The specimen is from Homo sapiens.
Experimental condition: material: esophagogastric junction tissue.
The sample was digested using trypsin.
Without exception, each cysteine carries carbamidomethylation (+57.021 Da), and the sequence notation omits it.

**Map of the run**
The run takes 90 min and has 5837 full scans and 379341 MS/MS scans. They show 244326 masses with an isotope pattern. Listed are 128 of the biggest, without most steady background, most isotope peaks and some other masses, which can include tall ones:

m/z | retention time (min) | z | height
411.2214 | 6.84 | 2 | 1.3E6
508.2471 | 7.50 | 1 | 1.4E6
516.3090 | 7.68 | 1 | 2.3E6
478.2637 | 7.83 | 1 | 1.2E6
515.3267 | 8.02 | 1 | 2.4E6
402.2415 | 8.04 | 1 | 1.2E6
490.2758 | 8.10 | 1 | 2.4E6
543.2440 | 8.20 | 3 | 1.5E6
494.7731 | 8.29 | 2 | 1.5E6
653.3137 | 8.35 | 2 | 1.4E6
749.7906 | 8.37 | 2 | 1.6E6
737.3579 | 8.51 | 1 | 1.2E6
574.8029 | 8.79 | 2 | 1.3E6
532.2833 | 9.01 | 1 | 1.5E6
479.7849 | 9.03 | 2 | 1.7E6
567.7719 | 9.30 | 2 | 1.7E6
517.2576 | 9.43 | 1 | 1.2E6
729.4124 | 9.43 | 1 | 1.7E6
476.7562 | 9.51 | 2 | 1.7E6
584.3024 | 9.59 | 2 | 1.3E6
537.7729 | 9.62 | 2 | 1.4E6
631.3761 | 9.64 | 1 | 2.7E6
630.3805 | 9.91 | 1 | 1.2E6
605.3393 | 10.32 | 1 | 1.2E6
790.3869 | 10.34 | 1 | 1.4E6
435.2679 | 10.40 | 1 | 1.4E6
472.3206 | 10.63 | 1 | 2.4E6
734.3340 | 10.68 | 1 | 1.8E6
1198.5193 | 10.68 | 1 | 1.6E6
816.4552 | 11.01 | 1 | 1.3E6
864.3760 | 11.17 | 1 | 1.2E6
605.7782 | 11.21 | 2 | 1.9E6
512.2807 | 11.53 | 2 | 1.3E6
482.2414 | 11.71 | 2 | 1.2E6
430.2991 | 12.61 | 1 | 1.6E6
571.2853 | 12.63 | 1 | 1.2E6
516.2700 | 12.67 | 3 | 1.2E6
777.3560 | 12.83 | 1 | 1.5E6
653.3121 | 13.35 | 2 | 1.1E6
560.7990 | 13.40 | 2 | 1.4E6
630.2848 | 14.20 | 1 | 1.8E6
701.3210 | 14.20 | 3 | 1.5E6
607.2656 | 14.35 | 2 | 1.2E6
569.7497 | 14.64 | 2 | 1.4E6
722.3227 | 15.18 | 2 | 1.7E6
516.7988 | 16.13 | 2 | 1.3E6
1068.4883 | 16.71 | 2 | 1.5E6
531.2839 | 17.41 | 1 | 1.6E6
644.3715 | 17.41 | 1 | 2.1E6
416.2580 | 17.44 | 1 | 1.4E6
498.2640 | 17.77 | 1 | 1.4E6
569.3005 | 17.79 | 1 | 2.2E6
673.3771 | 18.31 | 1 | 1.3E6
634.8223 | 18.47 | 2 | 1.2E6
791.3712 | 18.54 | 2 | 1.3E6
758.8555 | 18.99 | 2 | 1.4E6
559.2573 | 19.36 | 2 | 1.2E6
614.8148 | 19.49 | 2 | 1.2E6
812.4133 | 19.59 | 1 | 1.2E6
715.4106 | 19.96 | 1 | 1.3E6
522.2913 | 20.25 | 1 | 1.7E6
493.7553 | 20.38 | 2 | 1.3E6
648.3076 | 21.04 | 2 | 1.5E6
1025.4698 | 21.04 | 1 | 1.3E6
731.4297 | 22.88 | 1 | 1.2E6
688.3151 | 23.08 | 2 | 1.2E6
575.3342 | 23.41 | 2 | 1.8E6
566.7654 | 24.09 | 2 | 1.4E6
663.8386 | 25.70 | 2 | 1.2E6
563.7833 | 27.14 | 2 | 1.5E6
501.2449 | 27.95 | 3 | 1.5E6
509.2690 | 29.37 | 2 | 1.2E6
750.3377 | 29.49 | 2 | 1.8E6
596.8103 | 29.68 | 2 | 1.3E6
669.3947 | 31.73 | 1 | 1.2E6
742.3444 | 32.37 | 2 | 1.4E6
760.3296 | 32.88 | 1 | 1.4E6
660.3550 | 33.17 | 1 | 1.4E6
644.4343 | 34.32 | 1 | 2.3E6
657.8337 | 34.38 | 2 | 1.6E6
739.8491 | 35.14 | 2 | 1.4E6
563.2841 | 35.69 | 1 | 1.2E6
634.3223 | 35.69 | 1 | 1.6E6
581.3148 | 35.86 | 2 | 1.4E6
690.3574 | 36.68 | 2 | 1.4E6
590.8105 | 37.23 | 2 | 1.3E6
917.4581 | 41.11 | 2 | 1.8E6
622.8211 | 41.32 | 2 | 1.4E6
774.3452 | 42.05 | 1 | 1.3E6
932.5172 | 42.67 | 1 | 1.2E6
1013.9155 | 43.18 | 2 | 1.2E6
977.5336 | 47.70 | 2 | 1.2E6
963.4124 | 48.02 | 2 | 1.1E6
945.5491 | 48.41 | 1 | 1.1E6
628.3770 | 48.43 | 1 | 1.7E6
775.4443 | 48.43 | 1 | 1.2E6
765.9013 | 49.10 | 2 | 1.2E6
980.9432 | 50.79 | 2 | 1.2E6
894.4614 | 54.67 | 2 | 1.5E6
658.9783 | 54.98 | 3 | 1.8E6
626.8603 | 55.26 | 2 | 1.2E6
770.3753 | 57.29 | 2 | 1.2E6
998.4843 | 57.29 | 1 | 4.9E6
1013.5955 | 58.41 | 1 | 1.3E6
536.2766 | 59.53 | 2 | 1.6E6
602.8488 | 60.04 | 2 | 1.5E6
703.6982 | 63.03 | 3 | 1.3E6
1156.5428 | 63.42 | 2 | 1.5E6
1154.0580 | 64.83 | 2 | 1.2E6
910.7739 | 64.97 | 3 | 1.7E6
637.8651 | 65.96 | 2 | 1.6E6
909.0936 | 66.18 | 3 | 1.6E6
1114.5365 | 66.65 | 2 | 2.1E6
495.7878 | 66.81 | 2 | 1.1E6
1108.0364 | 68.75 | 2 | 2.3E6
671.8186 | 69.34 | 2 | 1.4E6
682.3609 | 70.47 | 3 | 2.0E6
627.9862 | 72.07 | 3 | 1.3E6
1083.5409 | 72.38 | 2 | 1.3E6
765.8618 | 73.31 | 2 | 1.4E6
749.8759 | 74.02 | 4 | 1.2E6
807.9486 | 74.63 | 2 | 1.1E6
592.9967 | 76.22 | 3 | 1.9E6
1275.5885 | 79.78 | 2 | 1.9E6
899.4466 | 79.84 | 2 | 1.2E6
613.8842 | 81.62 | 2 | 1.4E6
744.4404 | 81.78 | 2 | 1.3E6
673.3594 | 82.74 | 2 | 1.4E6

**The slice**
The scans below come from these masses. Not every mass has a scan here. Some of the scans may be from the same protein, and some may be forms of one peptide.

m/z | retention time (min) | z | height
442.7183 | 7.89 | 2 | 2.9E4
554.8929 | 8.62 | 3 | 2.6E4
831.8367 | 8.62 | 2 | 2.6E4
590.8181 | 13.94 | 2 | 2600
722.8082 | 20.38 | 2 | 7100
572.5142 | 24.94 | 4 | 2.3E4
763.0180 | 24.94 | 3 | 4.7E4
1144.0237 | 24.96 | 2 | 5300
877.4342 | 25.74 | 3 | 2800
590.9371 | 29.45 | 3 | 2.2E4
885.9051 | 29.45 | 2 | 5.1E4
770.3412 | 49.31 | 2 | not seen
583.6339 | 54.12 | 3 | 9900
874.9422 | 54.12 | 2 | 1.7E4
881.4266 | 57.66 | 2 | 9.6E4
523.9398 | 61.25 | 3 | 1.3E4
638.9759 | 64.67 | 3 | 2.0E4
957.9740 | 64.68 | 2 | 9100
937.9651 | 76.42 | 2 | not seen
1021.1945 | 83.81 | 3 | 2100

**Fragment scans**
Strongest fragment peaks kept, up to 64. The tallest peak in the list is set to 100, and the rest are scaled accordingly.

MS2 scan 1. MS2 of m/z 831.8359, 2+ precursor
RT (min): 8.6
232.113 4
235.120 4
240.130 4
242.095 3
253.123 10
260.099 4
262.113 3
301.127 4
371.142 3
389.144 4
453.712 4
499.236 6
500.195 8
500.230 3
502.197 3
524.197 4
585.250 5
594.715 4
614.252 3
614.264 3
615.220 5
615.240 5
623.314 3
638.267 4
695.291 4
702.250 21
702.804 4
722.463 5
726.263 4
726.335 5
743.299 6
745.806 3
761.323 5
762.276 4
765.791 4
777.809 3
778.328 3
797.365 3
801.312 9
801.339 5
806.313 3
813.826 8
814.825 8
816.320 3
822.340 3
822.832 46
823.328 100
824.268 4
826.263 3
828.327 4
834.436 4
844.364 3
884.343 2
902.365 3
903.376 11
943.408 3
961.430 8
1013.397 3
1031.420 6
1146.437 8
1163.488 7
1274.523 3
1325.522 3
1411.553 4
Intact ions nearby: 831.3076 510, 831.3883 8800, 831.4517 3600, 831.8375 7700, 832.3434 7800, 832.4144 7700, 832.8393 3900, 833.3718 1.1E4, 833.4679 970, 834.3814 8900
Assigned peaks:
m/z 232.113: a2
m/z 235.120: y2-H2O
m/z 242.095: b2-H2O
m/z 371.142: b3-H2O
m/z 389.144: b3
m/z 499.236: b4-H2O
m/z 500.195: y4
m/z 614.264: b5-H2O
m/z 615.220: y5
m/z 615.240: b5-NH3
m/z 702.250: y6
m/z 743.299: b6-H2O
m/z 745.806: b13-NH3^2
m/z 761.323: b6
m/z 801.312: y7
m/z 822.832: parent-H2O^2
m/z 823.328: parent-NH3^2
m/z 844.364: b7-H2O
m/z 884.343: y8-H2O
m/z 902.365: y8
m/z 943.408: b8-H2O
m/z 961.430: b8
m/z 1013.397: y9-H2O
m/z 1031.420: y9
m/z 1146.437: y10
m/z 1163.488: b10
m/z 1274.523: y11
Best hit: QMEKDETVSDCSPH
Match probability: 99%
Alternatives: -
Protein: F-actin-capping protein subunit beta (CAPZB, P47756)

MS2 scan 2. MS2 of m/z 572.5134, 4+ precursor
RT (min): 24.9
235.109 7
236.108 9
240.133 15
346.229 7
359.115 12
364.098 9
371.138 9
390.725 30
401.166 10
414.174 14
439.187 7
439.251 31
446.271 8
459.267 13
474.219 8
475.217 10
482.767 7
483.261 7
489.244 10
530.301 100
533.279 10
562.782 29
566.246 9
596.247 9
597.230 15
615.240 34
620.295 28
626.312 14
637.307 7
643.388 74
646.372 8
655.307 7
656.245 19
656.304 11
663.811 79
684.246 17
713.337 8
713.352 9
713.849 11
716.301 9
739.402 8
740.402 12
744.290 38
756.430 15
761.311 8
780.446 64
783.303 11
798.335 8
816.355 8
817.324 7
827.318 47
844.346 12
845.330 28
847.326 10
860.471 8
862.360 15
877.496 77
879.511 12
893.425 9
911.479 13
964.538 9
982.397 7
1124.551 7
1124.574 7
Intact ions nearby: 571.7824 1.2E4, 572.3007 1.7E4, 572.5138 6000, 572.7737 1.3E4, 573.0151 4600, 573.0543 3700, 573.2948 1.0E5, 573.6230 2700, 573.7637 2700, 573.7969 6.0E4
Assigned peaks:
m/z 371.138: b3-H2O
m/z 390.725: y7^2
m/z 439.251: y8^2
m/z 459.267: y4
m/z 474.219: internal KDET
m/z 482.767: y9^2
m/z 530.301: y5
m/z 533.279: internal PHIAN
m/z 562.782: y10^2
m/z 615.240: b5-NH3
m/z 620.295: y11^2
m/z 643.388: y6
m/z 655.307: y12-NH3^2
m/z 663.811: y12^2
m/z 713.352: y13^2
m/z 713.849: y13^2 M+1
m/z 744.290: b6-NH3
m/z 761.311: b6
m/z 780.446: y7
m/z 844.346: b7-H2O
m/z 845.330: b7-NH3
m/z 860.471: y8-NH3
m/z 862.360: b7
m/z 877.496: y8
m/z 964.538: y9
m/z 1124.574: y10
Best hit: QMEKDETVSDCSPHIANIGR
Match probability: 99%
Alternatives: -
Protein: F-actin-capping protein subunit beta (CAPZB, P47756)

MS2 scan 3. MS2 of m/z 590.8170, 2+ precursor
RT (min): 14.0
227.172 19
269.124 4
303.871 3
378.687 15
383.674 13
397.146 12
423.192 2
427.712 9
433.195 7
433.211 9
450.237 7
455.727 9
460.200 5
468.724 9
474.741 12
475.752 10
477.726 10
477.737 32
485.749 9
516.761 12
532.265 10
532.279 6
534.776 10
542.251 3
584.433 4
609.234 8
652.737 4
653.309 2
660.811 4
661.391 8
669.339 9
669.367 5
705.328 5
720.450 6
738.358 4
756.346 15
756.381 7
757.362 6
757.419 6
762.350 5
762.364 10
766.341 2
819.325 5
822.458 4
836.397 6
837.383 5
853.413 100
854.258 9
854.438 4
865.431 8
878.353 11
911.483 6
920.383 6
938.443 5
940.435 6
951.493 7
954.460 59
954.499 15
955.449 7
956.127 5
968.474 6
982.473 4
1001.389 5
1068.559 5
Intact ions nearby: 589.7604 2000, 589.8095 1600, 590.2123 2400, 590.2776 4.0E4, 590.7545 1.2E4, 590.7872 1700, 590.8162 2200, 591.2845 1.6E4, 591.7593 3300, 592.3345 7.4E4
Assigned peaks:
m/z 227.172: b2
m/z 378.687: y6^2
m/z 433.211: y3
m/z 468.724: y8-H2O^2
m/z 477.737: y8^2
m/z 532.279: y4
m/z 669.339: y5
m/z 738.358: y6-H2O
m/z 836.397: y7-NH3
m/z 853.413: y7
m/z 954.460: y8
Best hit: IITPSHVEER
Match probability: 99%
Alternatives: -
Protein: Kynureninase (KYNU, Q16719)

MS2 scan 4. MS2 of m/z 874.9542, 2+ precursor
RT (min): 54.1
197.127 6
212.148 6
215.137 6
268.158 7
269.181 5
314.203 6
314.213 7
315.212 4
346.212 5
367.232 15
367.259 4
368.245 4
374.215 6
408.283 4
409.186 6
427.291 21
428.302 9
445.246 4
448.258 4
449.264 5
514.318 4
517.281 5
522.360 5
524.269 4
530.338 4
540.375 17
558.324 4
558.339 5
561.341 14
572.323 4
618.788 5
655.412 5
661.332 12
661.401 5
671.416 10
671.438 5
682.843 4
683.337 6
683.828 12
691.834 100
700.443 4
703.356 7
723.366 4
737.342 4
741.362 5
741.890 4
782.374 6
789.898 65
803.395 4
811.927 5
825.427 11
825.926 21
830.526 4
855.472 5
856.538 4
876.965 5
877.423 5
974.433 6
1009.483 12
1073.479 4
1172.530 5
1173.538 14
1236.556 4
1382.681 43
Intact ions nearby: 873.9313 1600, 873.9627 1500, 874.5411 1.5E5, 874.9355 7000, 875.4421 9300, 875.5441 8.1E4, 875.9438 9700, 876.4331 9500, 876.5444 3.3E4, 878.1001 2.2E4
Assigned peaks:
m/z 197.127: internal PV
m/z 367.232: b4
m/z 524.269: y4
m/z 661.332: y5
m/z 682.843: y11-H2O^2
m/z 683.337: y11-NH3^2
m/z 691.834: y11^2
m/z 741.362: y12^2
m/z 789.898: y13^2
m/z 825.427: y14^2
m/z 825.926: y14^2 M+1
m/z 877.423: y7-H2O
m/z 1009.483: y8
m/z 1172.530: y9
m/z 1382.681: y11
Best hit: VAPVPLYNSFHDVYK
Match probability: 99%
Alternatives: -
Protein: Kynureninase (KYNU, Q16719)

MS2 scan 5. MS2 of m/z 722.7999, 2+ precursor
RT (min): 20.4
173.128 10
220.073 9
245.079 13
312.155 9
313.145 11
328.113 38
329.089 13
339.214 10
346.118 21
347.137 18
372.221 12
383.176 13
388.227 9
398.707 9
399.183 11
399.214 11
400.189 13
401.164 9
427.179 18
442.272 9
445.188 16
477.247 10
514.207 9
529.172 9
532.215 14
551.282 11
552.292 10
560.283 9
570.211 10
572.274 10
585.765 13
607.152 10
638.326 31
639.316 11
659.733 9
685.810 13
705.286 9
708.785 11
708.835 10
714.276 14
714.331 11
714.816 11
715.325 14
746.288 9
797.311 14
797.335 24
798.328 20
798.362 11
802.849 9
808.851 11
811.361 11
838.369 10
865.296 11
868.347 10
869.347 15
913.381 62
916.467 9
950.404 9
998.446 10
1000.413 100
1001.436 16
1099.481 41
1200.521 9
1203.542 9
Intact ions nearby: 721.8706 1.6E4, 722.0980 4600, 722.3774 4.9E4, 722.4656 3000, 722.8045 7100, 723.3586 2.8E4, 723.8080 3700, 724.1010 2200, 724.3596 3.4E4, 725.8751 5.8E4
Assigned peaks:
m/z 245.079: b2
m/z 328.113: b3-H2O
m/z 427.179: b4-H2O
m/z 445.188: b4
m/z 514.207: b5-H2O
m/z 532.215: b5
m/z 638.326: y6
m/z 798.362: y7
m/z 913.381: y8
m/z 1000.413: y9
m/z 1099.481: y10
m/z 1200.521: y11
Best hit: DETVSDCSPHIAN
Match probability: 99%
Alternatives: -
Protein: F-actin-capping protein subunit beta (CAPZB, P47756)

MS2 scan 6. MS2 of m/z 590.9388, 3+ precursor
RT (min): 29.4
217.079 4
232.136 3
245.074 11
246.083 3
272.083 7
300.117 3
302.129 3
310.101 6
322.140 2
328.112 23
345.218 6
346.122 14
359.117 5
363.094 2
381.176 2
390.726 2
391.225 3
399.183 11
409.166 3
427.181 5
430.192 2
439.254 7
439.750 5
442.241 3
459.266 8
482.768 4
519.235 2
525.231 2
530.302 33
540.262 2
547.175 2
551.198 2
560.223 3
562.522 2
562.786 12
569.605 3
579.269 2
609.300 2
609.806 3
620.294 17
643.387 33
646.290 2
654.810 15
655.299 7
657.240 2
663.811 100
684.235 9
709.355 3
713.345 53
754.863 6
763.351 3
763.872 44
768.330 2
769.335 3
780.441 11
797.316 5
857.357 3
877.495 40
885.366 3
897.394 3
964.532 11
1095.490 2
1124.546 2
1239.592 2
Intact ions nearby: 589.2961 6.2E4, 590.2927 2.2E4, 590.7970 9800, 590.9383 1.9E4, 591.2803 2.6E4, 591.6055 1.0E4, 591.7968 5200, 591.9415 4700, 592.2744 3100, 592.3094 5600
Compared with scan 5, this peptide measures about 326.21 Da heavier. Shared peaks include scan 5's b2. Moved by the same mass: scan 5's y6 to 964.532 (y9 here), y7 to 1124.546 (y10 here), y8 to 1239.592 (y11 here).
Assigned peaks:
m/z 217.079: a2
m/z 232.136: y2
m/z 245.074: b2
m/z 328.112: b3-H2O
m/z 345.218: y3
m/z 346.122: b3
m/z 363.094: internal SDC
m/z 390.726: y7^2
m/z 427.181: b4-H2O
m/z 439.254: y8^2
m/z 442.241: y4-NH3
m/z 459.266: y4
m/z 482.768: y9^2
m/z 530.302: y5
m/z 562.786: y10^2
m/z 620.294: y11^2
m/z 643.387: y6
m/z 654.810: y12-H2O^2
m/z 655.299: y12-NH3^2
m/z 663.811: y12^2
m/z 713.345: y13^2
m/z 754.863: y14-H2O^2
m/z 763.872: y14^2
m/z 780.441: y7
m/z 877.495: y8
m/z 964.532: y9
m/z 1124.546: y10
m/z 1239.592: y11
Best hit: DETVSDCSPHIANIGR
Match probability: 99%
Alternatives: -
Protein: F-actin-capping protein subunit beta (CAPZB, P47756)

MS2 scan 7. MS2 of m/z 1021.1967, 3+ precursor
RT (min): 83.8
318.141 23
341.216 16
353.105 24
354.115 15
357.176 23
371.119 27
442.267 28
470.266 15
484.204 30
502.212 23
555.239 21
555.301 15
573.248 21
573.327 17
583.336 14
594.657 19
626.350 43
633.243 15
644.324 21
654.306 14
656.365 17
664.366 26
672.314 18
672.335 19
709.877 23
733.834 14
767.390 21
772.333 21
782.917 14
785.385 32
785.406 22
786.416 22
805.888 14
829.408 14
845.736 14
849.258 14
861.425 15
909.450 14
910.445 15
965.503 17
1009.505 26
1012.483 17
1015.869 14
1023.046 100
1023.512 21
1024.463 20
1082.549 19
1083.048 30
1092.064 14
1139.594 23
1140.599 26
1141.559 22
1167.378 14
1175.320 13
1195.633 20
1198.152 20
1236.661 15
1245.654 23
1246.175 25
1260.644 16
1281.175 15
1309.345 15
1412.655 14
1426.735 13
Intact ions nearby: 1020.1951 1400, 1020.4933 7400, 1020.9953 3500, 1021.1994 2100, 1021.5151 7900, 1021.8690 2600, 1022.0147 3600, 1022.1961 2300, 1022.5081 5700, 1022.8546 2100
Assigned peaks:
m/z 371.119: b4-H2O
m/z 484.204: b5-H2O
m/z 502.212: b5
m/z 555.239: b6-H2O
m/z 573.248: b6
m/z 644.324: a7
m/z 654.306: b7-H2O
m/z 672.314: b7
m/z 767.390: b8-H2O
m/z 785.406: b8
m/z 965.503: y17^2
m/z 1082.549: y19^2
m/z 1083.048: y19^2 M+1
m/z 1195.633: y21^2
m/z 1236.661: y22-NH3^2
Best hit: EGDSIAVILFSGVHFYTGQHFNIPAITK
Match probability: 60%
Alternatives: -
Protein: Kynureninase (KYNU, Q16719), if the peptide is right

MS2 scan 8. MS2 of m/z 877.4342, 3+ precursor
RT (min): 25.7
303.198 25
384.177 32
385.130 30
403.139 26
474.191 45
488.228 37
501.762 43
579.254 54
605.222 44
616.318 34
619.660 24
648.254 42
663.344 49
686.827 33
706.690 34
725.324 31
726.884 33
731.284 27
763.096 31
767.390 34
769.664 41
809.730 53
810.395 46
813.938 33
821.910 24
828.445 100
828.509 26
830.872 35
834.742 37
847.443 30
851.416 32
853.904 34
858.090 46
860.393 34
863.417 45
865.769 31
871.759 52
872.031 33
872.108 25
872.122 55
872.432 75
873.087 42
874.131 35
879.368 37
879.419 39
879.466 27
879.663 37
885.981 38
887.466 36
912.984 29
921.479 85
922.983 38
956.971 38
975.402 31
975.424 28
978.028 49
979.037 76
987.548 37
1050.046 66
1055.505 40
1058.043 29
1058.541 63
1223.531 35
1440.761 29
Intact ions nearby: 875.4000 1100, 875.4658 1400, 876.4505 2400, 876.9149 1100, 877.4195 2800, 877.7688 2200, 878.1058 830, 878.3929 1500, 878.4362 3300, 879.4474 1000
Assigned peaks:
m/z 303.198: y3
m/z 385.130: b4-H2O
m/z 403.139: b4
m/z 663.344: y12-H2O^2
m/z 828.445: y15^2
m/z 851.416: y8-NH3
m/z 860.393: b8
m/z 871.759: parent-NH3^3
m/z 885.981: y16^2
m/z 912.984: y17-NH3^2
m/z 921.479: y17^2
m/z 975.402: b9
m/z 978.028: y18^2
m/z 1058.043: y19^2
m/z 1058.541: y19^2 M+1
m/z 1440.761: y13
Best hit: AEDSICLADSKPLPHQNVTNHVGK
Match probability: 90%
Alternatives: -
Protein: Wings apart-like protein homolog (WAPL, Q7Z5K2)

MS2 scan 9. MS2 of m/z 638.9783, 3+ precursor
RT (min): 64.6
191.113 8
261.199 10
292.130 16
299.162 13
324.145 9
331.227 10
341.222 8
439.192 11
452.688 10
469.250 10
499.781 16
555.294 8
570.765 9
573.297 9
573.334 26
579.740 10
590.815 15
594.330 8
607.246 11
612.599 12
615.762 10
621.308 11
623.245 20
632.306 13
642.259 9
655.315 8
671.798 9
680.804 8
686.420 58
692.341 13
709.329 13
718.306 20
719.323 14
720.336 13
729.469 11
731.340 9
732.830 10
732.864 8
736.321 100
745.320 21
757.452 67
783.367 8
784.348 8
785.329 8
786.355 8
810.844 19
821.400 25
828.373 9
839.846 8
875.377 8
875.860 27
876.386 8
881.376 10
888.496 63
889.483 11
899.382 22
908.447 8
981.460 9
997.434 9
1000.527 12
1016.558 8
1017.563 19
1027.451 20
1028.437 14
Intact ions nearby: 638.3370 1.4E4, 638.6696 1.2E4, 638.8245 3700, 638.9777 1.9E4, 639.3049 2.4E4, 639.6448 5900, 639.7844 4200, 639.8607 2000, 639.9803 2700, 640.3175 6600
Assigned peaks:
m/z 292.130: internal YQ
m/z 331.227: y3
m/z 573.334: y5
m/z 579.740: b10^2
m/z 623.245: b6
m/z 671.798: b12^2
m/z 686.420: y6
m/z 718.306: b7-H2O
m/z 736.321: b7
m/z 757.452: y7
m/z 784.348: b14-NH3^2
m/z 828.373: b15^2
m/z 876.386: b16-NH3^2
m/z 881.376: b8-H2O
m/z 888.496: y8
m/z 899.382: b8
m/z 1016.558: y9
m/z 1027.451: b9
Best hit: GHSPEDIYQMALNQALK
Match probability: 99%
Alternatives: -
Protein: L-amino-acid oxidase (IL4I1, Q96RQ9)

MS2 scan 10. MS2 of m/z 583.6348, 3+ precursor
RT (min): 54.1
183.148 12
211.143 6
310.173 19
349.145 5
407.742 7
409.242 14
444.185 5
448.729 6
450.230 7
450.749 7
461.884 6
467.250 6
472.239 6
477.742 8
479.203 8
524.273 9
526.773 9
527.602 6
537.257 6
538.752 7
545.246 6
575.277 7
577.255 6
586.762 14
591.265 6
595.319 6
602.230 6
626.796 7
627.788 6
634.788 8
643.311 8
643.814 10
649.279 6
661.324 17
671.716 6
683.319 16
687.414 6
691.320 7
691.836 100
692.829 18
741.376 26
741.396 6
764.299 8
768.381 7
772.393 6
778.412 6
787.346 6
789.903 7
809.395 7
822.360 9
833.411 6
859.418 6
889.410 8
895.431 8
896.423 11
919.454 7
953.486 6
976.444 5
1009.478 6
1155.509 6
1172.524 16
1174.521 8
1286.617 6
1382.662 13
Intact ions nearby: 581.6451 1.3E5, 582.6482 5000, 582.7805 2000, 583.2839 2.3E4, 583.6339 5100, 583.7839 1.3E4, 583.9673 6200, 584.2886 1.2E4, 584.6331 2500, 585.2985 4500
Same neutral mass as scan 4, in a different charge state and at about the same time. Shared peaks include scan 4's y4, y5, y8, y9, y11, y11^2, y12^2 and y13^2.
Assigned peaks:
m/z 183.148: internal PL-CO
m/z 211.143: internal PL
m/z 310.173: y2
m/z 409.242: y3
m/z 524.273: y4
m/z 575.277: internal PLYNS
m/z 586.762: y9^2
m/z 634.788: y10-NH3^2
m/z 643.311: y10^2
m/z 643.814: y10^2 M+1
m/z 661.324: y5
m/z 683.319: y11-NH3^2
m/z 691.836: y11^2
m/z 741.376: y12^2
m/z 789.903: y13^2
m/z 895.431: y7
m/z 1009.478: y8
m/z 1155.509: y9-NH3
m/z 1172.524: y9
m/z 1382.662: y11
Best hit: VAPVPLYNSFHDVYK
Match probability: 99%
Alternatives: -
Protein: Kynureninase (KYNU, Q16719)

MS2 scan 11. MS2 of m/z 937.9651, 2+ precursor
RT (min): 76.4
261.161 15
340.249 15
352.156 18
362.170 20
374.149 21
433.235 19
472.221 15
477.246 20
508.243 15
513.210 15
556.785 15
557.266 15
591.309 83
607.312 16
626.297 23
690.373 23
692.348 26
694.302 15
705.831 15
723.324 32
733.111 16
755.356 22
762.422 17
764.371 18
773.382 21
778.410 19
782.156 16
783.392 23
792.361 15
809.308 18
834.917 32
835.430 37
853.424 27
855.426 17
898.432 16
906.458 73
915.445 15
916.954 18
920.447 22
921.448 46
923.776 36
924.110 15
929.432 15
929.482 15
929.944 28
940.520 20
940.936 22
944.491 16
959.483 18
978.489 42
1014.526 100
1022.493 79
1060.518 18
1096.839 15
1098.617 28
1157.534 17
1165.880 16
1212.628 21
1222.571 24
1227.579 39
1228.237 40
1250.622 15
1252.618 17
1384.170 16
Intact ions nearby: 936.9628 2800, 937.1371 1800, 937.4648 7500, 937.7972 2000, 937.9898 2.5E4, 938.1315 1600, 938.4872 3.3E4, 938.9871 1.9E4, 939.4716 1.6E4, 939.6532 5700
Assigned peaks:
m/z 261.161: b2
m/z 433.235: y4
m/z 477.246: b4-H2O
m/z 591.309: y6
m/z 626.297: b5
m/z 690.373: y7
m/z 723.324: b6-NH3
m/z 755.356: y14-H2O^2
m/z 764.371: y14^2
m/z 835.430: b7-H2O
m/z 853.424: b7
m/z 855.426: y16-H2O^2
m/z 921.448: y9
m/z 929.432: parent-NH3^2
m/z 1022.493: y10
Best hit: FLSFMNLTCAVGTTGQK
Match probability: 99%
Alternatives: -
Protein: Wings apart-like protein homolog (WAPL, Q7Z5K2)

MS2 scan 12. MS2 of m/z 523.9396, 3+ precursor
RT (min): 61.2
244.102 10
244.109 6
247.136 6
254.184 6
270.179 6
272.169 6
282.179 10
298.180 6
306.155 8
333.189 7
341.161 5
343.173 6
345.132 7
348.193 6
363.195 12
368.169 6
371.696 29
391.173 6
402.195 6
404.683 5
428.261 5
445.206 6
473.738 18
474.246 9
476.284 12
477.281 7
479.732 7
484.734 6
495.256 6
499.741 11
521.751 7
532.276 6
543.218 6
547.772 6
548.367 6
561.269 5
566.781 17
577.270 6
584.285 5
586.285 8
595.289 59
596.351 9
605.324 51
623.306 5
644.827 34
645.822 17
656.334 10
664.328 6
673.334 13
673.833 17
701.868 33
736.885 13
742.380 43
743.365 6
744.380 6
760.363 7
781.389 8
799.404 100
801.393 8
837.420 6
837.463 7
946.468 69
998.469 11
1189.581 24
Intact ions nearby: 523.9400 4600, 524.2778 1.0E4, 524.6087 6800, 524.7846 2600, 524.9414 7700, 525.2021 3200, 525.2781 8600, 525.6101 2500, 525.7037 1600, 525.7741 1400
Assigned peaks:
m/z 244.109: internal GW
m/z 254.184: a3
m/z 270.179: internal LVG
m/z 282.179: b3
m/z 343.173: internal VGW
m/z 363.195: y3
m/z 371.696: y6^2
m/z 391.173: internal GWF
m/z 473.738: y8^2
m/z 474.246: b9-H2O^2
m/z 476.284: y4
m/z 547.772: b10^2
m/z 566.781: y9^2
m/z 586.285: y10-H2O^2
m/z 595.289: y10^2
m/z 605.324: y5
m/z 644.827: y11^2
m/z 736.885: y13^2
m/z 742.380: y6
m/z 781.389: y7-H2O
m/z 799.404: y7
m/z 946.468: y8
m/z 1189.581: y10
Best hit: PALVGWFGHELSTR
Match probability: 99%
Alternatives: -
Protein: Kynureninase (KYNU, Q16719)

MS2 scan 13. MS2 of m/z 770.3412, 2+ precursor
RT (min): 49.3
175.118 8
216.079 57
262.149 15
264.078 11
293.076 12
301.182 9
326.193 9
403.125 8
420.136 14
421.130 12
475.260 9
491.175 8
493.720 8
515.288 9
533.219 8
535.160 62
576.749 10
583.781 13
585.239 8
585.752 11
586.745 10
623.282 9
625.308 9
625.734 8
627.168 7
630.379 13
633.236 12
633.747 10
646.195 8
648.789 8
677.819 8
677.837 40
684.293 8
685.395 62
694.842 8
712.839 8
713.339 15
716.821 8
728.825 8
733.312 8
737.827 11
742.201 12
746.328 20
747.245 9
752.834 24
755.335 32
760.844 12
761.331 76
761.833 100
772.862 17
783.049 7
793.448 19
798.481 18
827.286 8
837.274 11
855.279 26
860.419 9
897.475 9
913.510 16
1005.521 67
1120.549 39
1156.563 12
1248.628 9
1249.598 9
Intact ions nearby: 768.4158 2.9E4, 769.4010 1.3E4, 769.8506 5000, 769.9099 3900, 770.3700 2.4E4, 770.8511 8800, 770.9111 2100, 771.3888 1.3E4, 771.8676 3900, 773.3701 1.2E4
Assigned peaks:
m/z 420.136: b3
m/z 491.175: internal DPDY
m/z 535.160: b4
m/z 630.379: y5
m/z 746.328: internal PDYEQL
m/z 747.245: b6
m/z 761.331: parent-H2O^2
m/z 761.833: parent-NH3^2
m/z 793.448: y6
m/z 1005.521: y8
m/z 1120.549: y9
m/z 1248.628: y10
Best hit: CMQDPDYEQLLK
Match probability: 90%
Alternatives: -
Protein: L-amino-acid oxidase (IL4I1, Q96RQ9)

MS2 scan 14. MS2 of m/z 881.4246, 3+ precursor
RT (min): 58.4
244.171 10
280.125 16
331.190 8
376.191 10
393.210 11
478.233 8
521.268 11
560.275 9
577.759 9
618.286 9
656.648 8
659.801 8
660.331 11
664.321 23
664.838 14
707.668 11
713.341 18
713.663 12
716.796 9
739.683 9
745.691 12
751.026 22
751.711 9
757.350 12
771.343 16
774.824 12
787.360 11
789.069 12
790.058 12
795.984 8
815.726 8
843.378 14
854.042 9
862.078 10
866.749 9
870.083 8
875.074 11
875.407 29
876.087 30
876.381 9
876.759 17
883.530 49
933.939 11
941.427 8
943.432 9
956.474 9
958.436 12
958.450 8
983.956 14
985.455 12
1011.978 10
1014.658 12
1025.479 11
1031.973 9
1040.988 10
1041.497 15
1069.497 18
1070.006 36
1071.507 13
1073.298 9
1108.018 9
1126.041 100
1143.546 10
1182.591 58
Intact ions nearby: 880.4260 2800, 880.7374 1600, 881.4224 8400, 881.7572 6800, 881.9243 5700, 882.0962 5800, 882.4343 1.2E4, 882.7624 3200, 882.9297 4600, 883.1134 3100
Assigned peaks: none made
Best hit: no confident match

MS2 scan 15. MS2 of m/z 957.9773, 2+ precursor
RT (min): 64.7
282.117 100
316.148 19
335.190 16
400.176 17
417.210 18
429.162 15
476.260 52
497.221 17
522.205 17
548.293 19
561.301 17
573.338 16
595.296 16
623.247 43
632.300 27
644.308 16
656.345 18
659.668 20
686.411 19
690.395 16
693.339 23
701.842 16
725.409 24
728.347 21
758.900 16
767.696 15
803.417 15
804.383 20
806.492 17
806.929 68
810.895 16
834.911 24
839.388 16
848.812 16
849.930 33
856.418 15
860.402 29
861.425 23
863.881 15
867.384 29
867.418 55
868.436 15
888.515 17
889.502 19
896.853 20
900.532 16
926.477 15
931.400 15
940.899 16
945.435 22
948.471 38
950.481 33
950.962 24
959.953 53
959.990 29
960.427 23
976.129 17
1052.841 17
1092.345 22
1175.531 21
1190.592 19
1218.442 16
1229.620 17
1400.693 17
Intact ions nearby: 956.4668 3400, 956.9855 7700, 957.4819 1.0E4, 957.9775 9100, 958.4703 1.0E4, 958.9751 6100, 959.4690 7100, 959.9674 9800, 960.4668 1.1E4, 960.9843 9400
Same neutral mass as scan 9, at another charge and at about the same time. Recurring here: that scan's b6, y5, y6 and y8.
Assigned peaks:
m/z 282.117: b3
m/z 573.338: y5
m/z 623.247: b6
m/z 686.411: y6
m/z 888.515: y8
Best hit: GHSPEDIYQMALNQALK
Match probability: 90%
Alternatives: -
Protein: L-amino-acid oxidase (IL4I1, Q96RQ9)

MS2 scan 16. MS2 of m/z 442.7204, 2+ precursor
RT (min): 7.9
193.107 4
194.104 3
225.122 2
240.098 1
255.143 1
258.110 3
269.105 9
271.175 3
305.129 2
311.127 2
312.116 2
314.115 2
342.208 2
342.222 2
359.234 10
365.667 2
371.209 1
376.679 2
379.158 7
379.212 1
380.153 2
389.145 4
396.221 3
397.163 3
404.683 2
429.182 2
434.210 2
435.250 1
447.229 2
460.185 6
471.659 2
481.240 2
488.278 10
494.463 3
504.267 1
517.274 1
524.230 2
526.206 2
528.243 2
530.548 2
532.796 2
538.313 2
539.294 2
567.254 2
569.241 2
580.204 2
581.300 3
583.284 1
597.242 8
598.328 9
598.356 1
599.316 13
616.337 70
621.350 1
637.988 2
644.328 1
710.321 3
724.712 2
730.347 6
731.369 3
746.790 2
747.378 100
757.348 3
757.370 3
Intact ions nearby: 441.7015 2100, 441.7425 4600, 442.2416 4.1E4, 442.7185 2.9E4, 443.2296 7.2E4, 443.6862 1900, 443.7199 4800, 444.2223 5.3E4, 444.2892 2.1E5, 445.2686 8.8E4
Assigned peaks:
m/z 269.105: b2
m/z 271.175: y2-NH3
m/z 342.208: y3-NH3
m/z 359.234: y3
m/z 389.145: internal MQE
m/z 397.163: b3
m/z 434.210: parent-NH3^2
m/z 460.185: internal MQEA
m/z 488.278: y4
m/z 526.206: b4
m/z 597.242: b5
m/z 598.328: y5-H2O
m/z 599.316: y5-NH3
m/z 616.337: y5
m/z 710.321: b6
m/z 730.347: y6-NH3
m/z 747.378: y6
Best hit: HMQEALR
Match probability: 99%
Alternatives: -
Protein: L-amino-acid oxidase (IL4I1, Q96RQ9)

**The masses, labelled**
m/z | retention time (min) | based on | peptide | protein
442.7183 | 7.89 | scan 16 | HMQEALR | IL4I1
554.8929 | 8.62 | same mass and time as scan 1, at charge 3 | QMEKDETVSDCSPH | CAPZB
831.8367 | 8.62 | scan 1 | QMEKDETVSDCSPH | CAPZB
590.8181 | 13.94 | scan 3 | IITPSHVEER | KYNU
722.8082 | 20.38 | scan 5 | DETVSDCSPHIAN | CAPZB
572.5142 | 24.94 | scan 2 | QMEKDETVSDCSPHIANIGR | CAPZB
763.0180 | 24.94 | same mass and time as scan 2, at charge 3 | QMEKDETVSDCSPHIANIGR | CAPZB
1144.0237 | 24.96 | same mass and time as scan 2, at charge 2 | QMEKDETVSDCSPHIANIGR | CAPZB
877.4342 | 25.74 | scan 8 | AEDSICLADSKPLPHQNVTNHVGK | WAPL
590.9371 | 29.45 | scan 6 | DETVSDCSPHIANIGR | CAPZB
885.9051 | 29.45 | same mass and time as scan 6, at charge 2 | DETVSDCSPHIANIGR | CAPZB
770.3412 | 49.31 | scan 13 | CMQDPDYEQLLK | IL4I1
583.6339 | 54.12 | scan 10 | VAPVPLYNSFHDVYK | KYNU
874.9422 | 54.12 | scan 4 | VAPVPLYNSFHDVYK | KYNU
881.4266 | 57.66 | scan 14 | not assigned | -
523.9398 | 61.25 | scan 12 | PALVGWFGHELSTR | KYNU
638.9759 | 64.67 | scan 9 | GHSPEDIYQMALNQALK | IL4I1
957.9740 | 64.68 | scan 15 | GHSPEDIYQMALNQALK | IL4I1
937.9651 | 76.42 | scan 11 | FLSFMNLTCAVGTTGQK | WAPL
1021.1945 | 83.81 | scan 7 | EGDSIAVILFSGVHFYTGQHFNIPAITK (uncertain) | KYNU, if the peptide is right

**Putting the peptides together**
- Scans 1, 2, 5 and 6: 4 peptides of F-actin-capping protein subunit beta (CAPZB, P47756). These scans cover residues 196-215 of its 272 residues.
- Scans 3, 4, 10 and 12: 3 peptides of Kynureninase (KYNU, Q16719). These scans cover residues 300-313, 390-399 and 435-449 of its 465 residues. Scan 7 may belong here too.
- Scans 8 and 11: 2 peptides of Wings apart-like protein homolog (WAPL, Q7Z5K2). These scans cover residues 901-924 and 1162-1178 of its 1190 residues.
- Scans 9, 13, 15 and 16: 3 peptides of L-amino-acid oxidase (IL4I1, Q96RQ9). These scans cover residues 36-47, 176-192 and 339-345 of its 567 residues.